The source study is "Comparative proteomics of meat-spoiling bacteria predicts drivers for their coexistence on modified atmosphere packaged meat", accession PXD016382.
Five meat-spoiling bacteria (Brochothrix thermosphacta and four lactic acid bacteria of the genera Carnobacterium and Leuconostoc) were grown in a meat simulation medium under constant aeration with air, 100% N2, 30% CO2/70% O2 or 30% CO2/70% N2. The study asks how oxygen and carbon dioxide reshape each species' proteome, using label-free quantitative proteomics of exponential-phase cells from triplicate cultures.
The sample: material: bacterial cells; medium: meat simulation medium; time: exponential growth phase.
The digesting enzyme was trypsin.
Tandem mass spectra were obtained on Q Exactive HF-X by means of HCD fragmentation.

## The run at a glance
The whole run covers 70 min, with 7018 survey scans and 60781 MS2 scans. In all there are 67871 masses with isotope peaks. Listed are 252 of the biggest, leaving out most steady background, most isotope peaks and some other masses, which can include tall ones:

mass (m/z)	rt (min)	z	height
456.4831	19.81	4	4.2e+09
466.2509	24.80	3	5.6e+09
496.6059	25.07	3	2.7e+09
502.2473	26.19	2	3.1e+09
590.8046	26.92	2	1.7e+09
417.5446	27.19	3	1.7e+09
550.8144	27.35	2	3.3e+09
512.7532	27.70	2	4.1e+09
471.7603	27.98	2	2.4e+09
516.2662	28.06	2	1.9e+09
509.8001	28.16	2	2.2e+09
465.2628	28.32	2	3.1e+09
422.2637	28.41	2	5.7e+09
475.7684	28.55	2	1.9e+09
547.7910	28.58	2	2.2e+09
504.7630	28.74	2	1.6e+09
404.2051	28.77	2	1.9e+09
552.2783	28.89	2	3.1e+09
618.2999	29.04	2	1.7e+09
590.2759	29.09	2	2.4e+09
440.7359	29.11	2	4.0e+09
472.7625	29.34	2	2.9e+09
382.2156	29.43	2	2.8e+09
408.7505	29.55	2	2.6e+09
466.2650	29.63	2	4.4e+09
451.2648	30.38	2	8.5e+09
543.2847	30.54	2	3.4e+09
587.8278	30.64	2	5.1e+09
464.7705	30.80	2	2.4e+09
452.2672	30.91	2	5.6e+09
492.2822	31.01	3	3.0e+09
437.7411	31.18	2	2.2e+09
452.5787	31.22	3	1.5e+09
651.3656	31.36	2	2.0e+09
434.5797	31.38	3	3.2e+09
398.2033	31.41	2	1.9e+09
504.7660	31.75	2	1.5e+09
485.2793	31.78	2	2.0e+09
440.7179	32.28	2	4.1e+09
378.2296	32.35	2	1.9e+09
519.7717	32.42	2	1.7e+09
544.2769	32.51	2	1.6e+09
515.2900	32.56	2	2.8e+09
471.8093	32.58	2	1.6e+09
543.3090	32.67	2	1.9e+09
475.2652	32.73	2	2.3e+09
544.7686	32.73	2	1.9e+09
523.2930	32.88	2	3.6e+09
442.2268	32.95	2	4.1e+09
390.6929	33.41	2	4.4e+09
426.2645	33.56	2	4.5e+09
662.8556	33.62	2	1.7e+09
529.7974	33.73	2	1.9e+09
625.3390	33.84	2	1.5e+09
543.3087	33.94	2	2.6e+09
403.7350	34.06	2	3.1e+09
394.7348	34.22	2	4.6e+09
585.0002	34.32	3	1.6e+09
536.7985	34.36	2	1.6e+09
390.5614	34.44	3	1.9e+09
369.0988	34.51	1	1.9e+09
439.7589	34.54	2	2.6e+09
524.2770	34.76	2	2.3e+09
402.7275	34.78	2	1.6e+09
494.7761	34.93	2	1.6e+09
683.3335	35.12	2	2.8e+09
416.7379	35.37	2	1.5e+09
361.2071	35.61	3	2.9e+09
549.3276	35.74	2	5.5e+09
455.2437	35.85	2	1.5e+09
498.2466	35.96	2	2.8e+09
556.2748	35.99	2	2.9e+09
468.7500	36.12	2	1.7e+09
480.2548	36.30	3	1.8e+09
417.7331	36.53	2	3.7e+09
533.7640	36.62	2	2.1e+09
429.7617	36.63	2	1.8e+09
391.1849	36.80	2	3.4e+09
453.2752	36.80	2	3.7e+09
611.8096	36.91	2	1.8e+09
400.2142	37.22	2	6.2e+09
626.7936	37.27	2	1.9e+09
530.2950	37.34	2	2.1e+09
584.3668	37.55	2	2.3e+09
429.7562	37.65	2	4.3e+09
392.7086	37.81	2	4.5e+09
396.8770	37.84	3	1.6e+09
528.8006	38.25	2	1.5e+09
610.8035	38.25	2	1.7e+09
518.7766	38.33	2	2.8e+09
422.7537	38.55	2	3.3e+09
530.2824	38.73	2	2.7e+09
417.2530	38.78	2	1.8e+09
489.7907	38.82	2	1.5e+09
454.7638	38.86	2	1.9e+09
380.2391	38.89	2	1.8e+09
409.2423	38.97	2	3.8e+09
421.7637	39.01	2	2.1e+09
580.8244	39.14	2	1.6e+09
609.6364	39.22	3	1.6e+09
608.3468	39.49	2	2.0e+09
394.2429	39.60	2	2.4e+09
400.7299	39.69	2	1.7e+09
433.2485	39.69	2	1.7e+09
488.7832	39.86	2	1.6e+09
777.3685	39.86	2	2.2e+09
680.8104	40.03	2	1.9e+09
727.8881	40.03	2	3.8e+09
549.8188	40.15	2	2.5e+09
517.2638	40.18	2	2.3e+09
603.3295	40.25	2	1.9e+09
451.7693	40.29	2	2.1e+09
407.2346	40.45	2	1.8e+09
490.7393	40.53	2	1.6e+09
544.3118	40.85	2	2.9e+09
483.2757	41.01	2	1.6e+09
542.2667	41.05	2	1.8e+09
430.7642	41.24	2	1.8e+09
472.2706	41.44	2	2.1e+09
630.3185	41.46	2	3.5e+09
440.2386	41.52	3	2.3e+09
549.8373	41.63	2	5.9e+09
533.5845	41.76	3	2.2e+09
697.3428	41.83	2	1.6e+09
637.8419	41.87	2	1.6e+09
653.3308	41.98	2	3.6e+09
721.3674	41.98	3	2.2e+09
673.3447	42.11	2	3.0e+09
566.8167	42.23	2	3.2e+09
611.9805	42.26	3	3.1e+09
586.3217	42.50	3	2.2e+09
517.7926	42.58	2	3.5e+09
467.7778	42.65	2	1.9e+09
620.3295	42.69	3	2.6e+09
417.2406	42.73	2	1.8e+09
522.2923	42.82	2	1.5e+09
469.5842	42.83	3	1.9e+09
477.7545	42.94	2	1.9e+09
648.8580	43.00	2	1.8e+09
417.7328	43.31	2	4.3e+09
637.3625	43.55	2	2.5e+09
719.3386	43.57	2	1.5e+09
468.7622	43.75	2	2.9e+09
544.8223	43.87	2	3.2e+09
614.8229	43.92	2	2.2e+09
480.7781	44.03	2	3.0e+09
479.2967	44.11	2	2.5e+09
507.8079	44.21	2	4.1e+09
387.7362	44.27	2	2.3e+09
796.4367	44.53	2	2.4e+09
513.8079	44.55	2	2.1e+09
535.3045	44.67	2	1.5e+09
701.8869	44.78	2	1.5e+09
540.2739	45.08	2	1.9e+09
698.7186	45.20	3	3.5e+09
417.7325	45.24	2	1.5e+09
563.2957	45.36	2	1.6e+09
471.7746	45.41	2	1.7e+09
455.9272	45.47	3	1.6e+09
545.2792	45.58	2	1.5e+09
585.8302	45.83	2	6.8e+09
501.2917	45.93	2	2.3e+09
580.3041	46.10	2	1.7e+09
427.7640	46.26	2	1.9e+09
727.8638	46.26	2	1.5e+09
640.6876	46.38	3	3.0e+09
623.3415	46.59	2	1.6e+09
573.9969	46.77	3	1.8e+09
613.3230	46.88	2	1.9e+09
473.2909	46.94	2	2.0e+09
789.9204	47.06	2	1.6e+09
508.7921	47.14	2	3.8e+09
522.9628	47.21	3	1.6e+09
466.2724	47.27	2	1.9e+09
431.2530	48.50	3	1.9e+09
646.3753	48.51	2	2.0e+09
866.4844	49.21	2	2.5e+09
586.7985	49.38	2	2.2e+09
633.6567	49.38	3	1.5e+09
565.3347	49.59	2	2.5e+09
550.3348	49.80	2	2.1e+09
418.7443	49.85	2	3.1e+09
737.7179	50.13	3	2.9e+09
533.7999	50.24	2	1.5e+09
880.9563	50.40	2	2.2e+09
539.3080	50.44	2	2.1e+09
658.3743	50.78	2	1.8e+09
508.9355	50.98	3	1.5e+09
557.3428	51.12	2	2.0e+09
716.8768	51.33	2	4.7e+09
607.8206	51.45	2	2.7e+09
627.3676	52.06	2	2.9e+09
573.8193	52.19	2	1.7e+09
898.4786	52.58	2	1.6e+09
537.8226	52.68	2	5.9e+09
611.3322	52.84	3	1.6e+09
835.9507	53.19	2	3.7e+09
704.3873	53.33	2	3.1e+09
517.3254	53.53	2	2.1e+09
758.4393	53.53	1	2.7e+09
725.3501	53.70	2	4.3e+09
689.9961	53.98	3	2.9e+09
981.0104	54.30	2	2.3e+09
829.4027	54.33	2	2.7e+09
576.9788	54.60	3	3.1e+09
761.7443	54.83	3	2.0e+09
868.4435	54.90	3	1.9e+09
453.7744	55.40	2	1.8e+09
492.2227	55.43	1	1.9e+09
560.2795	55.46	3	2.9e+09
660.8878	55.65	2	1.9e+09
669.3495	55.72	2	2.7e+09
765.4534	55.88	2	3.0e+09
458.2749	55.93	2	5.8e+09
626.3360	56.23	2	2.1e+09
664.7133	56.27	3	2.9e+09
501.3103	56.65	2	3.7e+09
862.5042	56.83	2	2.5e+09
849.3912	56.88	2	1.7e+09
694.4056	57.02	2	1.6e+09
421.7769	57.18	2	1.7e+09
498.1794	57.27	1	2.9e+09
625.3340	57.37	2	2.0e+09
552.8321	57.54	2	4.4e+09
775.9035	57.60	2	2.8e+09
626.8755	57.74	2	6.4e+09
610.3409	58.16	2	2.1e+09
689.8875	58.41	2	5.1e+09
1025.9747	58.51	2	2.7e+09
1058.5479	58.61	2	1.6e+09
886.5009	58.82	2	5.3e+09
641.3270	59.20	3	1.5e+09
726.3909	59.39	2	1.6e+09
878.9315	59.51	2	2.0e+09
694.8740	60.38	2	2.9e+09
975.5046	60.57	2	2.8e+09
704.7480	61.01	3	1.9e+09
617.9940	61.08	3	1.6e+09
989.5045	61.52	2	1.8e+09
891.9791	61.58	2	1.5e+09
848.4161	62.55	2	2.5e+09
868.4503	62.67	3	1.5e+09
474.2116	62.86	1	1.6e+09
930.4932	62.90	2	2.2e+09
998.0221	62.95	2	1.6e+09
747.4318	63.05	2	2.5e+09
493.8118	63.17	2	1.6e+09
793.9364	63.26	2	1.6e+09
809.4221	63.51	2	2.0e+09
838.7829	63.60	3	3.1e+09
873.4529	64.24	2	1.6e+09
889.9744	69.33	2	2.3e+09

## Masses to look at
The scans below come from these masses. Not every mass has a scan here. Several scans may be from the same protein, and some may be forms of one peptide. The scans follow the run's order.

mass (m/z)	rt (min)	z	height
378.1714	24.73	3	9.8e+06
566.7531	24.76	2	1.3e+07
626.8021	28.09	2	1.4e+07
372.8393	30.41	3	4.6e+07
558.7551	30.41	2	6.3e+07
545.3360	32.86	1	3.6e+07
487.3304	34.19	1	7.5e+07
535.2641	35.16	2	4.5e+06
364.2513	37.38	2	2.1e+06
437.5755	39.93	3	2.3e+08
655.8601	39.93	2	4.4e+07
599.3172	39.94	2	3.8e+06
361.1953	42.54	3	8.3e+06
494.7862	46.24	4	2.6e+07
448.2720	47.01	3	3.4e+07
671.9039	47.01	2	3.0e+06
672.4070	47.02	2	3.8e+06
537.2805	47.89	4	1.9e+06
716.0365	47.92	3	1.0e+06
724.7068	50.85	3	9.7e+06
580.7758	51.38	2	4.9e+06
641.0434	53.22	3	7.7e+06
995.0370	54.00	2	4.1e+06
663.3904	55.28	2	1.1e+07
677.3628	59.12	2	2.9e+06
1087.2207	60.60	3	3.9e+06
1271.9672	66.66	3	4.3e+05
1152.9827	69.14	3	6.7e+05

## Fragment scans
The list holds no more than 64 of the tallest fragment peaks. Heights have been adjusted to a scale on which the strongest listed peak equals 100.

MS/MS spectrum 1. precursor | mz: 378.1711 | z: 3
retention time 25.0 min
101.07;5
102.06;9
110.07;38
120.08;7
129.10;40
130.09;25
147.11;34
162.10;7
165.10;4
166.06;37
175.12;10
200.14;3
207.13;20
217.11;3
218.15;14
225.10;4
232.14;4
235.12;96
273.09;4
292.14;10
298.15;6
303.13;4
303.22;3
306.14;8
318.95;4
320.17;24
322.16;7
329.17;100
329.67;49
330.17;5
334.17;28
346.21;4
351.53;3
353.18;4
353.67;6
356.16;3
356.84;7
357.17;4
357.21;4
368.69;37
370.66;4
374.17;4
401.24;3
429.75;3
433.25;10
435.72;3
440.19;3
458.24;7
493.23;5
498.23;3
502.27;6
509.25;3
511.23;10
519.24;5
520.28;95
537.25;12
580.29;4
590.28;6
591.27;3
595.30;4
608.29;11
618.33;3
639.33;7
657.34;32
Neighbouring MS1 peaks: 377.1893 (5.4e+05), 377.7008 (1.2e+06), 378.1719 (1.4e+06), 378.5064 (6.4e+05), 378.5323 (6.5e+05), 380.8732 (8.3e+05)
Best candidate: M(+15.99)DFQHEPGR
Reliability: 0.90
Other contenders: -
From: N-acetyltransferase (KII88_08255, A0AB35G0Q5)
Peak assignments:
* 101.07 = immonium Q
* 102.06 = immonium E
* 110.07 = immonium H
* 120.08 = immonium F
* 165.10 = y3^2
* 175.12 = y1
* 232.14 = y2
* 298.15 = y5^2
* 353.18 = y6-18^2
* 353.67 = y6-17^2
* 356.84 = precursor-64^3
* 435.72 = y7^2
* 458.24 = y4
* 595.30 = y5

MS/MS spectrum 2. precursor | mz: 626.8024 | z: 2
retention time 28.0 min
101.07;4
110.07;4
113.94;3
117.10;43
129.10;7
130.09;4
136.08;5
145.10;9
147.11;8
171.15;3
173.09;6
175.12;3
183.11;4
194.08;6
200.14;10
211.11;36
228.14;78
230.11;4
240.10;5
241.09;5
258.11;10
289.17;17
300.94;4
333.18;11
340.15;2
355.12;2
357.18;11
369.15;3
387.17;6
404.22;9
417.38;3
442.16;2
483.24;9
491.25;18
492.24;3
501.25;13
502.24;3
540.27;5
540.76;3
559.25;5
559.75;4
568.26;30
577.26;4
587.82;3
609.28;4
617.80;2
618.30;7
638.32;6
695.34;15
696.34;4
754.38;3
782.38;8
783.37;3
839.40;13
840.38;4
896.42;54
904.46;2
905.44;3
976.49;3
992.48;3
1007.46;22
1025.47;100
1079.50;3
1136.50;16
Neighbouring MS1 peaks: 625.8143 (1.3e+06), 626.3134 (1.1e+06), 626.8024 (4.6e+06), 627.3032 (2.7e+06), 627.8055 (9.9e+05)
Best candidate: VQEGGSGFSAGEK
Reliability: 0.99
Other contenders: -
From: ABC transporter ATP-binding protein (KIJ07_01255, A0ABS7V247)
Peak assignments:
* 101.07 = immonium Q
* 129.10 = y1-18
* 130.09 = y1-17
* 147.11 = y1
* 200.14 = a2
* 211.11 = b2-17
* 228.14 = b2
* 230.11 = int QE-28
* 240.10 = int QE-18
* 258.11 = int QE
* 333.18 = y3
* 340.15 = b3-17
* 357.18 = b3
* 404.22 = y4
* 491.25 = y5
* 568.26 = y12-18^2
* 577.26 = y12^2
* 617.80 = precursor-18^2
* 638.32 = y6
* 695.34 = y7
* 782.38 = y8
* 839.40 = y9
* 896.42 = y10
* 1007.46 = y11-18
* 1025.47 = y11
* 1136.50 = y12-17

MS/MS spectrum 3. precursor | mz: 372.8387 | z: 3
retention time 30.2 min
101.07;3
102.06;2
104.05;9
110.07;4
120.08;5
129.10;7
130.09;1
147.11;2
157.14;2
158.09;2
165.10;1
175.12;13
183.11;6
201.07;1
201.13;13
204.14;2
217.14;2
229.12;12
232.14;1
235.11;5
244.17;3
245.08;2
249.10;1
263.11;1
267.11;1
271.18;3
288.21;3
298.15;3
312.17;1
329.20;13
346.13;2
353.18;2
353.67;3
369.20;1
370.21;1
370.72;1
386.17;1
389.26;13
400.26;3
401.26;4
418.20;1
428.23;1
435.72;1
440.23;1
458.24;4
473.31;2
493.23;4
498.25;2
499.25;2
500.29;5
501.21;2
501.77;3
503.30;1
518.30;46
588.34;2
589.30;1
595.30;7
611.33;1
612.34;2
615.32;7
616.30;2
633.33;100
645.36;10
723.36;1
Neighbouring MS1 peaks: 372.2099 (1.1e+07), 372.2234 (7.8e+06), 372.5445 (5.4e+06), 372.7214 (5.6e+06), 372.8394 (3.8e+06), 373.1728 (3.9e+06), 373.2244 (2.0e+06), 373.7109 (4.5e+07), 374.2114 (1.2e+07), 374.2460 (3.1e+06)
Relative to scan 1, this peptide measures about 16.00 Da lighter. The peaks in common include scan 1's y1, y2, y3^2, y4, y5, y5^2 and y7^2.
Best candidate: MDFQHEPGR
Reliability: 0.99
Other contenders: -
From: N-acetyltransferase (KII88_08255, A0AB35G0Q5)
Peak assignments:
* 101.07 = immonium Q
* 102.06 = immonium E
* 104.05 = immonium M
* 110.07 = immonium H
* 120.08 = immonium F
* 158.09 = y1-17
* 165.10 = y3^2
* 175.12 = y1
* 232.14 = y2
* 298.15 = y5^2
* 312.17 = y3-17
* 329.20 = y3
* 353.18 = y6-18^2
* 353.67 = y6-17^2
* 435.72 = y7^2
* 440.23 = y4-18
* 458.24 = y4
* 493.23 = y8^2
* 595.30 = y5
* 723.36 = y6

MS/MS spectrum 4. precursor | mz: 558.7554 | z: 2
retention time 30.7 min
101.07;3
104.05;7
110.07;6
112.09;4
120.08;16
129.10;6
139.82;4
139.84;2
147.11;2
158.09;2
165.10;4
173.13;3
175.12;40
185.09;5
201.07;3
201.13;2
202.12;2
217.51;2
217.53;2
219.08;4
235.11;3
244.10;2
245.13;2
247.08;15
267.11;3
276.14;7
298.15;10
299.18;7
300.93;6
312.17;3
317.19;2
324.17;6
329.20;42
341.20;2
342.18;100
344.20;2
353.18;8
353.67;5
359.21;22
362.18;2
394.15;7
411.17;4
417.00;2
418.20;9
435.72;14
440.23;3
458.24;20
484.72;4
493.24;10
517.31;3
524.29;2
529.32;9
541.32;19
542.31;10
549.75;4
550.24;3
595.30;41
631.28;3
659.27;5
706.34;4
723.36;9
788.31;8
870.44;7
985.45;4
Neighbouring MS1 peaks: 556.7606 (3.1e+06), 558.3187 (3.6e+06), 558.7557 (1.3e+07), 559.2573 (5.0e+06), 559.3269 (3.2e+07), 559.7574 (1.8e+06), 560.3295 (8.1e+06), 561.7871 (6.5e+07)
Same neutral mass as scan 3, in a different charge state and at about the same time. The peaks in common include that scan's y1, y3, y4, y5, y5^2, y6, y7^2 and y8^2.
Best candidate: MDFQHEPGR
Reliability: 0.99
Other contenders: -
From: N-acetyltransferase (KII88_08255, A0AB35G0Q5)
Peak assignments:
* 101.07 = immonium Q
* 104.05 = immonium M
* 110.07 = immonium H
* 112.09 = immonium R-17
* 120.08 = immonium F
* 158.09 = y1-17
* 175.12 = y1
* 219.08 = a2
* 247.08 = b2
* 267.11 = int HE
* 276.14 = int FQ
* 298.15 = y5^2
* 312.17 = y3-17
* 329.20 = y3
* 353.18 = y6-18^2
* 353.67 = y6-17^2
* 362.18 = y6^2
* 394.15 = b3
* 435.72 = y7^2
* 440.23 = y4-18
* 458.24 = y4
* 484.72 = y8-17^2
* 493.24 = y8^2
* 549.75 = precursor-18^2
* 550.24 = precursor-17^2
* 595.30 = y5
* 631.28 = a5
* 659.27 = b5
* 706.34 = y6-17
* 723.36 = y6
* 788.31 = b6
* 870.44 = y7
* 985.45 = y8

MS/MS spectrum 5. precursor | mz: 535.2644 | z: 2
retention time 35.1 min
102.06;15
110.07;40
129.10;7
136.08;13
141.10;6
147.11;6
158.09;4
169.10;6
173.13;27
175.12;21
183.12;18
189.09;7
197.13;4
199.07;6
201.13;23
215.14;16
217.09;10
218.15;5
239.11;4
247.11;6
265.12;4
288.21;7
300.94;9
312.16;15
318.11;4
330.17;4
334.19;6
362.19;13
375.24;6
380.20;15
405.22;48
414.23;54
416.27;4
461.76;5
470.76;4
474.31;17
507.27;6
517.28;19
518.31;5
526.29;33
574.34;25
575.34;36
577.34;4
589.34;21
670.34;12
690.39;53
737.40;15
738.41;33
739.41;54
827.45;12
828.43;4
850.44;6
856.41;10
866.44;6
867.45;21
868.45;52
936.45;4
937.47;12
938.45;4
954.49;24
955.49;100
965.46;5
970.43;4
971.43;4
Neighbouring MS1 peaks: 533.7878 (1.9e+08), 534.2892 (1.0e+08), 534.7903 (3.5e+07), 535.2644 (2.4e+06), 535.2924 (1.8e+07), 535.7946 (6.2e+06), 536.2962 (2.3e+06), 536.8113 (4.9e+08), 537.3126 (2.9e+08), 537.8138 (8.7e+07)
Best candidate: VNGEYFNAR
Reliability: 0.90
Other contenders: -
From: ABC transporter ATP-binding protein (KIJ07_01255, A0ABS7V247)
Peak assignments:
* 102.06 = immonium E
* 136.08 = immonium Y
* 158.09 = y1-17
* 175.12 = y1
* 507.27 = y4
* 670.34 = y5
* 856.41 = y7
Probably mixed in: ELHTDVSLR (2+, m/z 535.29): y2 288.21, y3 375.24, b3 380.20, y4 474.31, y5 589.34, y6 690.39, y7 827.45

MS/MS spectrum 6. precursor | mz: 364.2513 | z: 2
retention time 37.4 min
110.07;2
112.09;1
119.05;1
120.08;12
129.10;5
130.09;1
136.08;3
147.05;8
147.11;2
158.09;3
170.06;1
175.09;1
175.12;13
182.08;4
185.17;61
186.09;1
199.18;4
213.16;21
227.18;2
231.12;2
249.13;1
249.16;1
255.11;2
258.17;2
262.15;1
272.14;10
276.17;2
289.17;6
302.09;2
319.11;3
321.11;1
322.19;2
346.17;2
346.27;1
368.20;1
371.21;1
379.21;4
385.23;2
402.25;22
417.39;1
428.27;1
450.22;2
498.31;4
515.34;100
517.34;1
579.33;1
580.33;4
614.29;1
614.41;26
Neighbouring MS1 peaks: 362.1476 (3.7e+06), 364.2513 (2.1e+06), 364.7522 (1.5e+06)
Best candidate: no confident match

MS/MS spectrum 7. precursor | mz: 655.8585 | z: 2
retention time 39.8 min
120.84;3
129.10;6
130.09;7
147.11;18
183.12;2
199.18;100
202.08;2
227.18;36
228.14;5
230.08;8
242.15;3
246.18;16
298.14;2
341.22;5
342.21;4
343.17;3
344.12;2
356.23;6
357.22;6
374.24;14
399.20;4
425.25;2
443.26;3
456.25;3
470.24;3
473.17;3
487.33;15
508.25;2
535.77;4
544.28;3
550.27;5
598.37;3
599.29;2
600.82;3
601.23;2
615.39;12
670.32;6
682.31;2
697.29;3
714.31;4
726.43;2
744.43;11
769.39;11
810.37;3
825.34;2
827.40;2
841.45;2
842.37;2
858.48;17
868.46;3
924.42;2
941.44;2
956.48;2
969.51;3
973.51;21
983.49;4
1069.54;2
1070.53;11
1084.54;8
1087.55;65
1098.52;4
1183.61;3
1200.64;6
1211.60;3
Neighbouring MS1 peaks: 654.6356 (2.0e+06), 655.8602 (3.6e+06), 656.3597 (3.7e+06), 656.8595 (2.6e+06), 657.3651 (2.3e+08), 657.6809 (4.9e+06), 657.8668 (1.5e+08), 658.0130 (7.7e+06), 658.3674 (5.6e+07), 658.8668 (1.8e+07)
Best candidate: LLDTVVAEAHDK
Reliability: 0.99
Other contenders: -
From: N-acetyltransferase (KII88_08255, A0AB35G0Q5)
Peak assignments:
* 129.10 = y1-18
* 130.09 = y1-17
* 147.11 = y1
* 199.18 = a2
* 227.18 = b2
* 342.21 = b3
* 399.20 = y3
* 425.25 = b4-18
* 443.26 = b4
* 470.24 = y4
* 599.29 = y5
* 670.32 = y6
* 769.39 = y7
* 868.46 = y8
* 969.51 = y9
* 1084.54 = y10

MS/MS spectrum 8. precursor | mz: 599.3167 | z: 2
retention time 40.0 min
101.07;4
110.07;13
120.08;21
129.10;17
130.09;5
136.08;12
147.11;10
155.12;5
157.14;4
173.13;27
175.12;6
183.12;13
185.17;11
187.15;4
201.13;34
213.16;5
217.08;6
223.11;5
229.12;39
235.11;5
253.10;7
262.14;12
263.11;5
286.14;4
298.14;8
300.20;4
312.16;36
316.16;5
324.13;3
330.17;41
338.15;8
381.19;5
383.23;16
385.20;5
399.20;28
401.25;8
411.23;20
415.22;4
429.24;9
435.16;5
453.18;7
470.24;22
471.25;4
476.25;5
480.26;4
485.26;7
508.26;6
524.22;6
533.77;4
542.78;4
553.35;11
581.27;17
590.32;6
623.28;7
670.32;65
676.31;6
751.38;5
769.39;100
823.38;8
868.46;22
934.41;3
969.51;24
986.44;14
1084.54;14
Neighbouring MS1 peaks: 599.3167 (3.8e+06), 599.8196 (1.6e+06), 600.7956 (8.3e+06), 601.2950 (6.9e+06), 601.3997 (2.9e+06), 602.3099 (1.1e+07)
Relative to scan 7, this peptide measures about 113.08 Da lighter. The two peak together, so the shorter may have broken off the longer in the ion source. Recurring here: that scan's y1, y3, y4, y6, y7, y8, y9 and y10. Moved by the same mass: that scan's b3 to 229.12 (b2 here), b4 to 330.17 (b3 here).
Best candidate: LDTVVAEAHDK
Reliability: 0.99
Other contenders: -
From: N-acetyltransferase (KII88_08255, A0AB35G0Q5)
Peak assignments:
* 110.07 = immonium H
* 129.10 = y1-18
* 130.09 = y1-17
* 147.11 = y1
* 201.13 = a2
* 217.08 = int DT
* 229.12 = b2
* 253.10 = int HD
* 262.14 = y2
* 298.14 = int DTV-18
* 300.20 = int TVV
* 312.16 = b3-18
* 316.16 = int DTV
* 324.13 = int AHD
* 330.17 = b3
* 338.15 = int EAH
* 381.19 = y3-18
* 385.20 = y7^2
* 399.20 = y3
* 401.25 = a4
* 411.23 = b4-18
* 415.22 = int DTVV
* 429.24 = b4
* 453.18 = int EAHD
* 470.24 = y4
* 476.25 = y9-18^2
* 485.26 = y9^2
* 533.77 = y10-18^2
* 542.78 = y10^2
* 581.27 = y5-18
* 670.32 = y6
* 751.38 = y7-18
* 769.39 = y7
* 868.46 = y8
* 969.51 = y9
* 1084.54 = y10

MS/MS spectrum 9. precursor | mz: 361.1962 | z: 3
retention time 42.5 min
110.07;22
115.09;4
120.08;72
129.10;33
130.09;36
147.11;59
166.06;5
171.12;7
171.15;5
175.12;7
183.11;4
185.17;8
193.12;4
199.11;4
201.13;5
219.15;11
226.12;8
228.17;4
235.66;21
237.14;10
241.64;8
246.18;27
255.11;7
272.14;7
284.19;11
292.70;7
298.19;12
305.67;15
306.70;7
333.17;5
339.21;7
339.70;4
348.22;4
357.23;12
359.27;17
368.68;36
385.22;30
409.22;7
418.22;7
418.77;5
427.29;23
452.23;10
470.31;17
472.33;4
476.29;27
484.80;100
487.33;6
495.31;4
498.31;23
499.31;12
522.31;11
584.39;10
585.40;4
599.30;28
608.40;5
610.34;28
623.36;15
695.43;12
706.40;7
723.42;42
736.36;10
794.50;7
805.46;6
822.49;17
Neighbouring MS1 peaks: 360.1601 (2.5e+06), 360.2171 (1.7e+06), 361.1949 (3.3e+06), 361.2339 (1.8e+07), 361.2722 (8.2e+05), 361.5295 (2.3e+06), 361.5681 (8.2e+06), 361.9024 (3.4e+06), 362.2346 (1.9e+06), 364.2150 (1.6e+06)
Best candidate: FVVHFYNR
Reliability: 0.99
Other contenders: -
From: Phosphoesterase (KII88_03385, A0AB35FY90)
Peak assignments:
* 110.07 = immonium H
* 120.08 = immonium F
* 175.12 = y1
* 219.15 = a2
* 272.14 = y2-17
* 368.68 = y5^2
* 418.22 = y6^2
* 452.23 = y3
* 599.30 = y4
* 736.36 = y5

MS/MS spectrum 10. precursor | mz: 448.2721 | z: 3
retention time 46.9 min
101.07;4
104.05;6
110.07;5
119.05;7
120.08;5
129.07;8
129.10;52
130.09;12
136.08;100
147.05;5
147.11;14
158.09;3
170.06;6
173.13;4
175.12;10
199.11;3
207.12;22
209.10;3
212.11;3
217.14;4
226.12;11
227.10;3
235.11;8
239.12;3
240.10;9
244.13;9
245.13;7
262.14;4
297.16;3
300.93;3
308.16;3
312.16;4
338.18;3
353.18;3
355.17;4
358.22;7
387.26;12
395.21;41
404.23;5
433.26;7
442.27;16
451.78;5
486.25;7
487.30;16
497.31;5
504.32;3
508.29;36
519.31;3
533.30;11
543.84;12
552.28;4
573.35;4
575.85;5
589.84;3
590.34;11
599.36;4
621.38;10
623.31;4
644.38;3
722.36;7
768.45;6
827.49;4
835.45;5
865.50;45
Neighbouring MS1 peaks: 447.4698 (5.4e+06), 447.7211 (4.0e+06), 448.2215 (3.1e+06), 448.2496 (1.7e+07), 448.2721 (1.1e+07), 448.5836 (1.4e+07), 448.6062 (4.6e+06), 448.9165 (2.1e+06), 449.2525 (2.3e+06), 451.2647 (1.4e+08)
Best candidate: QQLAELRPFIK
Reliability: 0.99
Other contenders: -
From: Site-specific DNA-methyltransferase (adenine-specific) (C122C_1919, A0ABP2B1R7)
Peak assignments:
* 101.07 = a1
* 120.08 = immonium F
* 129.10 = y1-18
* 130.09 = y1-17
* 147.11 = y1
* 239.12 = b2-18
* 240.10 = b2-17
* 353.18 = b3-17
* 358.22 = int PFI
* 387.26 = y6^2
* 442.27 = precursor-18^3
* 451.78 = y7^2
* 487.30 = y8^2
* 504.32 = y4
* 533.30 = b9-18^2
* 543.84 = y9^2
* 552.28 = b5-18
* 589.84 = b10-18^2
* 590.34 = b10-17^2
* 599.36 = y10-17^2
Probably mixed in: YADKPFLLGYR (3+, m/z 448.25): y1 175.12, b2 235.11, y2 338.18, y3 395.21, y4 508.29, y5 621.38, b6 722.36, y6 768.45, b7 835.45, y7 865.50

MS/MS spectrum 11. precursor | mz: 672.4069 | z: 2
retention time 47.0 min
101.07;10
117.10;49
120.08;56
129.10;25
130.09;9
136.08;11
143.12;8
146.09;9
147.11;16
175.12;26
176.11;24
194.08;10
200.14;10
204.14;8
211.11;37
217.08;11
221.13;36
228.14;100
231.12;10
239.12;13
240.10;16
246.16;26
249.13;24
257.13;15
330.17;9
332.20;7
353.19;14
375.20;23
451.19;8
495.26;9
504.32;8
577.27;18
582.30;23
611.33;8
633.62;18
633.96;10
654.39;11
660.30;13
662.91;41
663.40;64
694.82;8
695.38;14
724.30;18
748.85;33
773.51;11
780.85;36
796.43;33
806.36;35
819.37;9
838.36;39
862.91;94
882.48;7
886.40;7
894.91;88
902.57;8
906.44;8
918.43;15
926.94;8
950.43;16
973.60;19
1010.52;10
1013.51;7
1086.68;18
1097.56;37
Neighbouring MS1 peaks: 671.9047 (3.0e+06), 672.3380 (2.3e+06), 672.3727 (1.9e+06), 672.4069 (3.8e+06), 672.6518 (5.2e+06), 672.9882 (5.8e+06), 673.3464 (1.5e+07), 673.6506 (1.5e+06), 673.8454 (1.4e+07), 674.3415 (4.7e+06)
Best candidate: QQLAELRPFIK isolated at M+1
Reliability: 0.85
Other contenders: -
From: Site-specific DNA-methyltransferase (adenine-specific) (C122C_1919, A0ABP2B1R7)
Peak assignments:
* 101.07 = a1
* 120.08 = immonium F
* 129.10 = y1-18
* 130.09 = y1-17
* 147.11 = y1
* 239.12 = b2-18
* 240.10 = b2-17
* 257.13 = b2
* 353.19 = b3-17
* 504.32 = y4
* 662.91 = precursor-18^2
* 773.51 = y6
* 973.60 = y8
* 1086.68 = y9

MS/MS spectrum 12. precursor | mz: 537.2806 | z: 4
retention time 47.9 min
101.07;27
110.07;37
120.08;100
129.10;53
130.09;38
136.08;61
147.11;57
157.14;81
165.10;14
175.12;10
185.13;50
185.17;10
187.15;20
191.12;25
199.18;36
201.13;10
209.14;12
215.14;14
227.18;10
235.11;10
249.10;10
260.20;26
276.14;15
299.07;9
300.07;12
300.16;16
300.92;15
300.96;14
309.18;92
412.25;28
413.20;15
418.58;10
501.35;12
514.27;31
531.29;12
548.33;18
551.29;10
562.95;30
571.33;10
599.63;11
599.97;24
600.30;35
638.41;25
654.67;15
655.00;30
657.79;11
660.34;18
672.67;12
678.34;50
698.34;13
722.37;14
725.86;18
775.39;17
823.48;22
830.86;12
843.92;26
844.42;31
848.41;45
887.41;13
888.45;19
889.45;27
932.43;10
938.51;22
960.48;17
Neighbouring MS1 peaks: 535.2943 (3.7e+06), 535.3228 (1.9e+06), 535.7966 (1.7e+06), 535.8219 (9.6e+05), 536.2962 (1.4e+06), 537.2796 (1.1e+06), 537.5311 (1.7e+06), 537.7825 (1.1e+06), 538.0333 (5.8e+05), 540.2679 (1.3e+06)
Best candidate: IAFQHVDFSYDGQHQILK
Reliability: 0.99
Other contenders: -
From: ABC transporter ATP-binding protein (KIJ07_01255, A0ABS7V247)
Peak assignments:
* 101.07 = immonium Q
* 110.07 = immonium H
* 120.08 = immonium F
* 129.10 = y1-18
* 130.09 = y1-17
* 136.08 = immonium Y
* 147.11 = y1
* 157.14 = a2
* 185.13 = b2
* 187.15 = y3^2
* 199.18 = int IL-28
* 227.18 = int IL
* 235.11 = int FS
* 260.20 = y2
* 276.14 = int FQ
* 412.25 = y7^2
* 413.20 = int FQH
* 501.35 = y4
* 551.29 = y9^2
* 562.95 = y14^3
* 638.41 = y5
* 654.67 = y16^3
* 655.00 = y16^3 M+1
* 678.34 = y17^3
* 725.86 = y12^2
* 775.39 = y13^2
* 823.48 = y7
* 843.92 = y14^2
* 844.42 = y14^2 M+1
* 887.41 = b15^2
* 938.51 = y8

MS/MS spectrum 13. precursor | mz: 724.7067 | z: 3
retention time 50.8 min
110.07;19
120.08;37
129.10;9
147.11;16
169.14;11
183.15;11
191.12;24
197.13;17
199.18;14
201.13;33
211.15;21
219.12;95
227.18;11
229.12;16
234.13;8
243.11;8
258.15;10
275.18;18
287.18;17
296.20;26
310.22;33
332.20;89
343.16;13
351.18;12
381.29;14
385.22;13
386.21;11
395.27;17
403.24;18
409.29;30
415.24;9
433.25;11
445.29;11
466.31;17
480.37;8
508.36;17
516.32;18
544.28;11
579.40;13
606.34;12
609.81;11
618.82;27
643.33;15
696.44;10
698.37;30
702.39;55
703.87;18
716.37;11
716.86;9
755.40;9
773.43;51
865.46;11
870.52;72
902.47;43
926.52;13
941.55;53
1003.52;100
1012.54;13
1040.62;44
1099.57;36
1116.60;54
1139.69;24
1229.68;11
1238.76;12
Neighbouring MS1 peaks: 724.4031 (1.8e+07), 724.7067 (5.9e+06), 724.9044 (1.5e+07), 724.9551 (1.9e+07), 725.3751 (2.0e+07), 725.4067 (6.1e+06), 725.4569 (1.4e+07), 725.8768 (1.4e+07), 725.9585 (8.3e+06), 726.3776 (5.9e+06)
Best candidate: DLNFTANPGDTVALVGHTGSGK isolated at M+1
Reliability: 0.90
Other contenders: -
From: ABC transporter ATP-binding protein (KIJ07_01255, A0ABS7V247)
Peak assignments:
* 110.07 = immonium H
* 120.08 = immonium F
* 129.10 = y1-18
* 147.11 = y1
* 201.13 = a2
* 229.12 = b2
* 343.16 = b3
* 643.33 = y7
* 698.37 = y15^2
* 755.40 = y16^2
* 926.52 = y10

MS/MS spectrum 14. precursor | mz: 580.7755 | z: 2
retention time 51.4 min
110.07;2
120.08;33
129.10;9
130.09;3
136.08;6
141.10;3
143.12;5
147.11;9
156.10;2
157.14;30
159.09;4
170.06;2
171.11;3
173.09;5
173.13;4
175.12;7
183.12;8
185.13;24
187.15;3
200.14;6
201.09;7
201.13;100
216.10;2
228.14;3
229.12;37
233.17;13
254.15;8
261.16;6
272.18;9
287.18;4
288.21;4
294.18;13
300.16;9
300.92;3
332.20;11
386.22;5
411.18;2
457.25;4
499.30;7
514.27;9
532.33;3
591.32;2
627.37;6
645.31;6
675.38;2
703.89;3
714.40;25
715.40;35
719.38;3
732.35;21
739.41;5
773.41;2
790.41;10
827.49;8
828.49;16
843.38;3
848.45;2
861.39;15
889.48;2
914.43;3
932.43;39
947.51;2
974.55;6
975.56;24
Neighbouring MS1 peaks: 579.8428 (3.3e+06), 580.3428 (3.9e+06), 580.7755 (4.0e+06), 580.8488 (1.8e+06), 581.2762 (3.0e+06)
Best candidate: DLAESMGYFK
Reliability: 0.99
Other contenders: -
From: LacI family DNA-binding transcriptional regulator (KII88_07540, A0AB35G0J1)
Peak assignments:
* 120.08 = immonium F
* 129.10 = y1-18
* 130.09 = y1-17
* 136.08 = immonium Y
* 147.11 = y1
* 157.14 = int LA-28
* 173.09 = int AE-28
* 185.13 = int LA
* 201.09 = int AE
* 201.13 = a2
* 229.12 = b2
* 294.18 = y2
* 300.16 = b3
* 457.25 = y3
* 514.27 = y4
* 645.31 = y5
* 732.35 = y6
* 843.38 = y7-18
* 861.39 = y7
* 932.43 = y8

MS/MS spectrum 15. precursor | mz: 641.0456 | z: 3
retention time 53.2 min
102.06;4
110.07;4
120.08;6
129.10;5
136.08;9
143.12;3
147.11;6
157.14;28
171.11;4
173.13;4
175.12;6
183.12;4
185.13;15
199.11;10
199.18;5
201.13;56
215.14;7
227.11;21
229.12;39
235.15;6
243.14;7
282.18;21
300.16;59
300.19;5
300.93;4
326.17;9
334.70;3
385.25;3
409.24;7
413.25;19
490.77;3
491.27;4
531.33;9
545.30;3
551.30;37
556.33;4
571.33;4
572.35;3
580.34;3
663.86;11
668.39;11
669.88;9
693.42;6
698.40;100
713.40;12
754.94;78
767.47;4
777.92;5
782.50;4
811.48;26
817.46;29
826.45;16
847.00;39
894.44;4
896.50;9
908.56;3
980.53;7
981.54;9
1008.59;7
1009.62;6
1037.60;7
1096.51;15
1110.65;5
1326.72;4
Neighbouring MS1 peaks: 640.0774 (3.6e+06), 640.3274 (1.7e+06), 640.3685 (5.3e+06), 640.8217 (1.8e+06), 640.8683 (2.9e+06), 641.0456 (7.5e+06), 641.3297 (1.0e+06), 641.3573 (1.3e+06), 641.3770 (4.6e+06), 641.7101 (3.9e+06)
Best candidate: DIALIGSSRPEPIVANLR
Reliability: 0.90
Other contenders: -
From: LacI family DNA-binding transcriptional regulator (KII88_07540, A0AB35G0J1)
Peak assignments:
* 102.06 = immonium E
* 143.12 = int IG-28
* 157.14 = int IA-28
* 171.11 = int IG
* 175.12 = y1
* 185.13 = int IA
* 199.11 = int PE-28
* 201.13 = a2
* 227.11 = int PE
* 229.12 = b2
* 300.16 = b3
* 385.25 = a4
* 413.25 = b4
* 572.35 = y5
* 669.88 = y12^2
* 698.40 = y13^2
* 754.94 = y14^2
* 782.50 = y7
* 811.48 = y15^2
* 817.46 = b16^2
* 847.00 = y16^2
* 896.50 = b9-17
* 1008.59 = y9

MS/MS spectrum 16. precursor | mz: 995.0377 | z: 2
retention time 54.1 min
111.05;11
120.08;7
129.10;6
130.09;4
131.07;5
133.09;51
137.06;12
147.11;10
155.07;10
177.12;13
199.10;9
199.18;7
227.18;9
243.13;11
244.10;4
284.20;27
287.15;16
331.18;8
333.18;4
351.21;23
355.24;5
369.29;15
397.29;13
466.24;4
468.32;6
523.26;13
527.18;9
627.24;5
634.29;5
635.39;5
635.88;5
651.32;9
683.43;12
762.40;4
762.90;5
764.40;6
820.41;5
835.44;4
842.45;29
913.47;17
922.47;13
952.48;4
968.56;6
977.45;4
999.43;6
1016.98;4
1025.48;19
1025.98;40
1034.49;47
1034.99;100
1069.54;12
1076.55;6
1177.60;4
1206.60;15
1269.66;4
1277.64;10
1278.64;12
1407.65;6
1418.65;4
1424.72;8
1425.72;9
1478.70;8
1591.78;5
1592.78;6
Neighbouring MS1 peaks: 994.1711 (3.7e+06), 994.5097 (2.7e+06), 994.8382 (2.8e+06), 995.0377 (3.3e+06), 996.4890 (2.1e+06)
Best candidate: ILGILADDTYAPAQNVDAK isolated at M+1
Reliability: 0.99
Other contenders: -
From: ABC transporter ATP-binding protein (KIJ07_01255, A0ABS7V247)
Peak assignments:
* 129.10 = y1-18
* 130.09 = y1-17
* 147.11 = y1
* 199.18 = a2
* 227.18 = b2
* 284.20 = b3
* 333.18 = y3
* 355.24 = int GILA
* 369.29 = a4
* 397.29 = b4
* 842.45 = y8
* 1076.55 = y10
* 1177.60 = y11
* 1407.65 = y13
* 1478.70 = y14
* 1591.78 = y15
* 1592.78 = y15 M+1

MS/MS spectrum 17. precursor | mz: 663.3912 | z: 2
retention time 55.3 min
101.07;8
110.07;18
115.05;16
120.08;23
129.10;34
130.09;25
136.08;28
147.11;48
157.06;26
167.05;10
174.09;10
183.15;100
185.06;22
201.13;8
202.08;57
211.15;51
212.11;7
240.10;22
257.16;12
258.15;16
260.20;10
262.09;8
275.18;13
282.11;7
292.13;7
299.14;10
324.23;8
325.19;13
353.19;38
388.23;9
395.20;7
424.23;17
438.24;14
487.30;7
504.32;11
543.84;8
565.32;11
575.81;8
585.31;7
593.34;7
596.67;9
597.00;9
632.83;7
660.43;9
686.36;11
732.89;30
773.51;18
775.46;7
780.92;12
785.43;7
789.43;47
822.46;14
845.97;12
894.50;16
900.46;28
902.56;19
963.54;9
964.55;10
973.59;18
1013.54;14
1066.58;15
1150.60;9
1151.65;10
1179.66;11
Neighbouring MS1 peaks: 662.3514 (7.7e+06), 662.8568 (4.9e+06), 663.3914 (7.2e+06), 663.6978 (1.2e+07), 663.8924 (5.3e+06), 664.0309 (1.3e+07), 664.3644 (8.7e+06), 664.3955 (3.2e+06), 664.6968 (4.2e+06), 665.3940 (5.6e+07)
Compared with scan 10, this peptide measures about 17.03 Da lighter. The peaks in common include scan 10's y1, y4, y8^2 and y9^2.
Best candidate: (-17.03)-QQLAELRPFIK
Reliability: 0.99
Other contenders: -
From: Site-specific DNA-methyltransferase (adenine-specific) (C122C_1919, A0ABP2B1R7)
Peak assignments:
* 101.07 = immonium Q
* 120.08 = immonium F
* 129.10 = y1-18
* 130.09 = y1-17
* 147.11 = y1
* 212.11 = a2
* 240.10 = b2
* 260.20 = y2
* 325.19 = a3
* 353.19 = b3
* 424.23 = b4
* 487.30 = y8^2
* 504.32 = y4
* 543.84 = y9^2
* 660.43 = y5
* 773.51 = y6
* 822.46 = b7
* 902.56 = y7
* 973.59 = y8
* 1066.58 = b9
* 1179.66 = b10

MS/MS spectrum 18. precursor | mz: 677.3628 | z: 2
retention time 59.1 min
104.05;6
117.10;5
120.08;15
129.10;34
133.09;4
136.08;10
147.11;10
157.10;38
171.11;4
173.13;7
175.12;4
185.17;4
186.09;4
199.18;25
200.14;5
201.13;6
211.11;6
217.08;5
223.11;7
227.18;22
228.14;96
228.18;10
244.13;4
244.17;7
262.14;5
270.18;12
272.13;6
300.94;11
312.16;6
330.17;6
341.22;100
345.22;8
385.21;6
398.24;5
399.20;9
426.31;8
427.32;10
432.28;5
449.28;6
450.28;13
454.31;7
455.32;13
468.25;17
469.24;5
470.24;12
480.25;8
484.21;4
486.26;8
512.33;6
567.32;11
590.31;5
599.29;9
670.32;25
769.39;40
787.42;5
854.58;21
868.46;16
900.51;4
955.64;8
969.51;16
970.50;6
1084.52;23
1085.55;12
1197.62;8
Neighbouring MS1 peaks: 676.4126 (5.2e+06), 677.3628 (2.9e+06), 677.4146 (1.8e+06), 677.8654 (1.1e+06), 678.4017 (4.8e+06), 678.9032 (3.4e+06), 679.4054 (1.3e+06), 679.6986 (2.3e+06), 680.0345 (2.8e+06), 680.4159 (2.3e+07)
Against scan 7, the neutral mass is about 43.01 Da heavier. Shared peaks include scan 7's y1, y3, y4, y6, y7, y8 and y9. Moved by the same mass: that scan's b2 to 270.18, b3 to 385.21, b4 to 486.26.
Best candidate: (+43.01)-LLDTVVAEAHDK
Reliability: 0.90
Other contenders: -
From: N-acetyltransferase (KII88_08255, A0AB35G0Q5)
Peak assignments:
* 129.10 = a1
* 147.11 = y1
* 157.10 = b1
* 244.13 = y2-18
* 262.14 = y2
* 270.18 = b2
* 272.13 = int AEA
* 312.16 = int LDT-18
* 330.17 = int LDT
* 385.21 = b3
* 399.20 = y3
* 468.25 = b4-18
* 470.24 = y4
* 486.26 = b4
* 567.32 = b5-18
* 590.31 = y11-18^2
* 670.32 = y6
* 769.39 = y7
* 868.46 = y8
* 969.51 = y9
* 1197.62 = y11

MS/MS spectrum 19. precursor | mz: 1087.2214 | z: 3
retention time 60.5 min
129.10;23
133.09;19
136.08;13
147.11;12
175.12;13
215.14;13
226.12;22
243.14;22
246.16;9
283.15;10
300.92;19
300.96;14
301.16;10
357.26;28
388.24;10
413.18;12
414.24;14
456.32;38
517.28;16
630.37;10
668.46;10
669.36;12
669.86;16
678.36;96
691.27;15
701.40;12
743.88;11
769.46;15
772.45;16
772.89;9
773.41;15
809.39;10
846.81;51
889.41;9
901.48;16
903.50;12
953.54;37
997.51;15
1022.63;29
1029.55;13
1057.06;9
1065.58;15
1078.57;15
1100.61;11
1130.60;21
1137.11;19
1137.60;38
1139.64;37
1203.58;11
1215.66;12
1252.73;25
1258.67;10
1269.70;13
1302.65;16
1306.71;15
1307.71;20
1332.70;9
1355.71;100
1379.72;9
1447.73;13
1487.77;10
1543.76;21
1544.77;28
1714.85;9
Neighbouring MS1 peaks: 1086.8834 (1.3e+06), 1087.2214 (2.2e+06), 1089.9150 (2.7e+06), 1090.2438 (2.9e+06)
Best candidate: none found

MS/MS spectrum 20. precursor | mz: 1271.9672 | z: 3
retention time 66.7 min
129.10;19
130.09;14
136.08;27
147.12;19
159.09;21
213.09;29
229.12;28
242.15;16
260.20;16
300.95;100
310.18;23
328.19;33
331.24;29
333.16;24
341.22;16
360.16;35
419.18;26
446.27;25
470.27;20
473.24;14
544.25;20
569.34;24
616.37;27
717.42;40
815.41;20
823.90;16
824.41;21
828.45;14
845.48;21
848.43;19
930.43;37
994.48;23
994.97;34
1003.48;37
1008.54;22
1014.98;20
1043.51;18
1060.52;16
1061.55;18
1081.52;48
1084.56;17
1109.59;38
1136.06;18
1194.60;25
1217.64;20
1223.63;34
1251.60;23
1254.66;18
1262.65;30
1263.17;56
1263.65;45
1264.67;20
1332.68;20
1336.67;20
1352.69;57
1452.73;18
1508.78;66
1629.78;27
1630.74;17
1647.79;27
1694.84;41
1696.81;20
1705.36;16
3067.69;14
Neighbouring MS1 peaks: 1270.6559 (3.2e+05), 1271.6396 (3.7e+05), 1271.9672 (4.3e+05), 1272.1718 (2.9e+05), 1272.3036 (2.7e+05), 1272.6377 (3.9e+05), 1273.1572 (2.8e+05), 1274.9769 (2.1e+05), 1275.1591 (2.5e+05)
Best candidate: QGFIN(+0.98)ALSEHGITYNPDFIWGVENTYQTGLDAIK isolated at M+1
Reliability: 0.90
Other contenders: -
From: LacI family DNA-binding transcriptional regulator (KII88_07540, A0AB35G0J1)
Peak assignments:
* 129.10 = y1-18
* 130.09 = y1-17
* 136.08 = immonium Y
* 147.12 = y1
* 159.09 = immonium W
* 213.09 = int PD
* 229.12 = int IN(+0.98)
* 260.20 = y2
* 331.24 = y3
* 333.16 = b3
* 360.16 = int PDF
* 446.27 = y4
* 473.24 = int PDFI
* 544.25 = b5-17
* 616.37 = y6
* 717.42 = y7
* 815.41 = b8-17
* 823.90 = b15^2
* 824.41 = b15^2 M+1
* 828.45 = y8-17
* 845.48 = y8
* 994.48 = b18-18^2
* 994.97 = b18-17^2
* 1003.48 = b18^2
* 1008.54 = y9
* 1081.52 = b10-17
* 1109.59 = y10
* 1223.63 = y11
* 1251.60 = b12-17
* 1352.69 = y12
* 1508.78 = y14
* 1629.78 = b15-17
* 1694.84 = y15

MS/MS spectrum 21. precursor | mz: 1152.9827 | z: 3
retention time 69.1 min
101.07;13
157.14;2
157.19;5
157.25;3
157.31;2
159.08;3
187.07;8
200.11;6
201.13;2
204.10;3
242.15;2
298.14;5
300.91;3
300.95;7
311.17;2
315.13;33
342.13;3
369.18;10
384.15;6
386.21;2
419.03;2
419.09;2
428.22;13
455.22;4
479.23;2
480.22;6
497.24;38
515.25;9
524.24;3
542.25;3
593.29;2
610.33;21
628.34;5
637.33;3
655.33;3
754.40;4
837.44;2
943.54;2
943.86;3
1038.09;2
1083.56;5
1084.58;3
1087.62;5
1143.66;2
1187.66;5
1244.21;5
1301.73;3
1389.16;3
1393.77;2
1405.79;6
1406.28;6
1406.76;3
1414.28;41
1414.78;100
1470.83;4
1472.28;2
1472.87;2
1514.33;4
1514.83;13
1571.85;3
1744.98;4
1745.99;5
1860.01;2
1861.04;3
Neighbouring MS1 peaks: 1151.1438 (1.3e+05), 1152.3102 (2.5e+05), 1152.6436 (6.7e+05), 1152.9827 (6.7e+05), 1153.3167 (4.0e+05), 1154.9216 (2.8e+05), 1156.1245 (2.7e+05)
Best candidate: DAQLSIPEDLSIVTIDGTDLTQ(+0.98)LTRPILTSTK isolated at M+1
Reliability: 0.90
Other contenders: -
From: LacI family DNA-binding transcriptional regulator (KII88_07540, A0AB35G0J1)
Peak assignments:
* 101.07 = immonium Q
* 159.08 = a2
* 187.07 = b2
* 200.11 = int AQ
* 201.13 = int LS
* 242.15 = int QL
* 315.13 = b3
* 342.13 = int PED
* 428.22 = b4
* 455.22 = int IPED
* 497.24 = b5-18
* 515.25 = b5
* 542.25 = int PEDLS
* 610.33 = b6-18
* 628.34 = b6
* 655.33 = int PEDLSI
* 1038.09 = y19^2
* 1087.62 = y20^2
* 1187.66 = y22^2
* 1244.21 = y23^2
* 1301.73 = y24^2
* 1405.79 = y26-18^2
* 1406.28 = y26-17^2
* 1414.78 = y26^2
* 1472.87 = y13
* 1514.83 = y28^2
* 1745.99 = y16
* 1861.04 = y17

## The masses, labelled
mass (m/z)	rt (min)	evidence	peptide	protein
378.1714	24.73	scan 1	M(+15.99)DFQHEPGR	N-acetyltransferase (A0AB35G0Q5)
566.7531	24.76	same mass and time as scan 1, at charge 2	M(+15.99)DFQHEPGR	N-acetyltransferase (A0AB35G0Q5)
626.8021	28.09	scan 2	VQEGGSGFSAGEK	ABC transporter ATP-binding protein (A0ABS7V247)
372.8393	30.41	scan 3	MDFQHEPGR	N-acetyltransferase (A0AB35G0Q5)
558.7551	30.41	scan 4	MDFQHEPGR	N-acetyltransferase (A0AB35G0Q5)
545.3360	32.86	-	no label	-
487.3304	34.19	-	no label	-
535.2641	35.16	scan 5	VNGEYFNAR	ABC transporter ATP-binding protein (A0ABS7V247)
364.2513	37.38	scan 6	no label	-
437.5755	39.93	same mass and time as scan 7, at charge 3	LLDTVVAEAHDK	N-acetyltransferase (A0AB35G0Q5)
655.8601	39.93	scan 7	LLDTVVAEAHDK	N-acetyltransferase (A0AB35G0Q5)
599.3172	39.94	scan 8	LDTVVAEAHDK	N-acetyltransferase (A0AB35G0Q5)
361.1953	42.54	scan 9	FVVHFYNR	Phosphoesterase (A0AB35FY90)
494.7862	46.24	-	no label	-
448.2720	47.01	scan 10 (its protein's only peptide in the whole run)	QQLAELRPFIK	Site-specific DNA-methyltransferase (adenine-specific) (A0ABP2B1R7) (rests on one peptide)
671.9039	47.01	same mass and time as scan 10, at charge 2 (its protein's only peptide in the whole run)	QQLAELRPFIK	Site-specific DNA-methyltransferase (adenine-specific) (A0ABP2B1R7) (rests on one peptide)
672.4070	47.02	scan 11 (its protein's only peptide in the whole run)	QQLAELRPFIK isolated at M+1	Site-specific DNA-methyltransferase (adenine-specific) (A0ABP2B1R7) (rests on one peptide)
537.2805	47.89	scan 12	IAFQHVDFSYDGQHQILK	ABC transporter ATP-binding protein (A0ABS7V247)
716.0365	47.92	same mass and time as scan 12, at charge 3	IAFQHVDFSYDGQHQILK	ABC transporter ATP-binding protein (A0ABS7V247)
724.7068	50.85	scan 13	DLNFTANPGDTVALVGHTGSGK isolated at M+1	ABC transporter ATP-binding protein (A0ABS7V247)
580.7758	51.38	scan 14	DLAESMGYFK	LacI family DNA-binding transcriptional regulator (A0AB35G0J1)
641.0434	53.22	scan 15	DIALIGSSRPEPIVANLR	LacI family DNA-binding transcriptional regulator (A0AB35G0J1)
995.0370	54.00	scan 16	ILGILADDTYAPAQNVDAK isolated at M+1	ABC transporter ATP-binding protein (A0ABS7V247)
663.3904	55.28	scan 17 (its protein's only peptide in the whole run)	(-17.03)-QQLAELRPFIK	Site-specific DNA-methyltransferase (adenine-specific) (A0ABP2B1R7) (rests on one peptide)
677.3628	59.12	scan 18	(+43.01)-LLDTVVAEAHDK	N-acetyltransferase (A0AB35G0Q5)
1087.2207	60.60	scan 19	no label	-
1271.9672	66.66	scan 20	QGFIN(+0.98)ALSEHGITYNPDFIWGVENTYQTGLDAIK isolated at M+1	LacI family DNA-binding transcriptional regulator (A0AB35G0J1)
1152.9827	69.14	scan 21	DAQLSIPEDLSIVTIDGTDLTQ(+0.98)LTRPILTSTK isolated at M+1	LacI family DNA-binding transcriptional regulator (A0AB35G0J1)

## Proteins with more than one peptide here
- Scans 1, 3, 4, 7, 8 and 18: 3 peptides of N-acetyltransferase (KII88_08255, A0AB35G0Q5). These scans cover residues 2-10 and 54-65 of its 94 residues.
- Scans 2, 5, 12, 13 and 16: 5 peptides of ABC transporter ATP-binding protein (KIJ07_01255, A0ABS7V247). These scans cover residues 244-252, 330-348, 356-395 and 486-498 of its 598 residues.
- Scans 14, 15, 20 and 21: 4 peptides of LacI family DNA-binding transcriptional regulator (KII88_07540, A0AB35G0J1). These scans cover residues 39-48, 178-195, 197-230 and 258-289 of its 336 residues.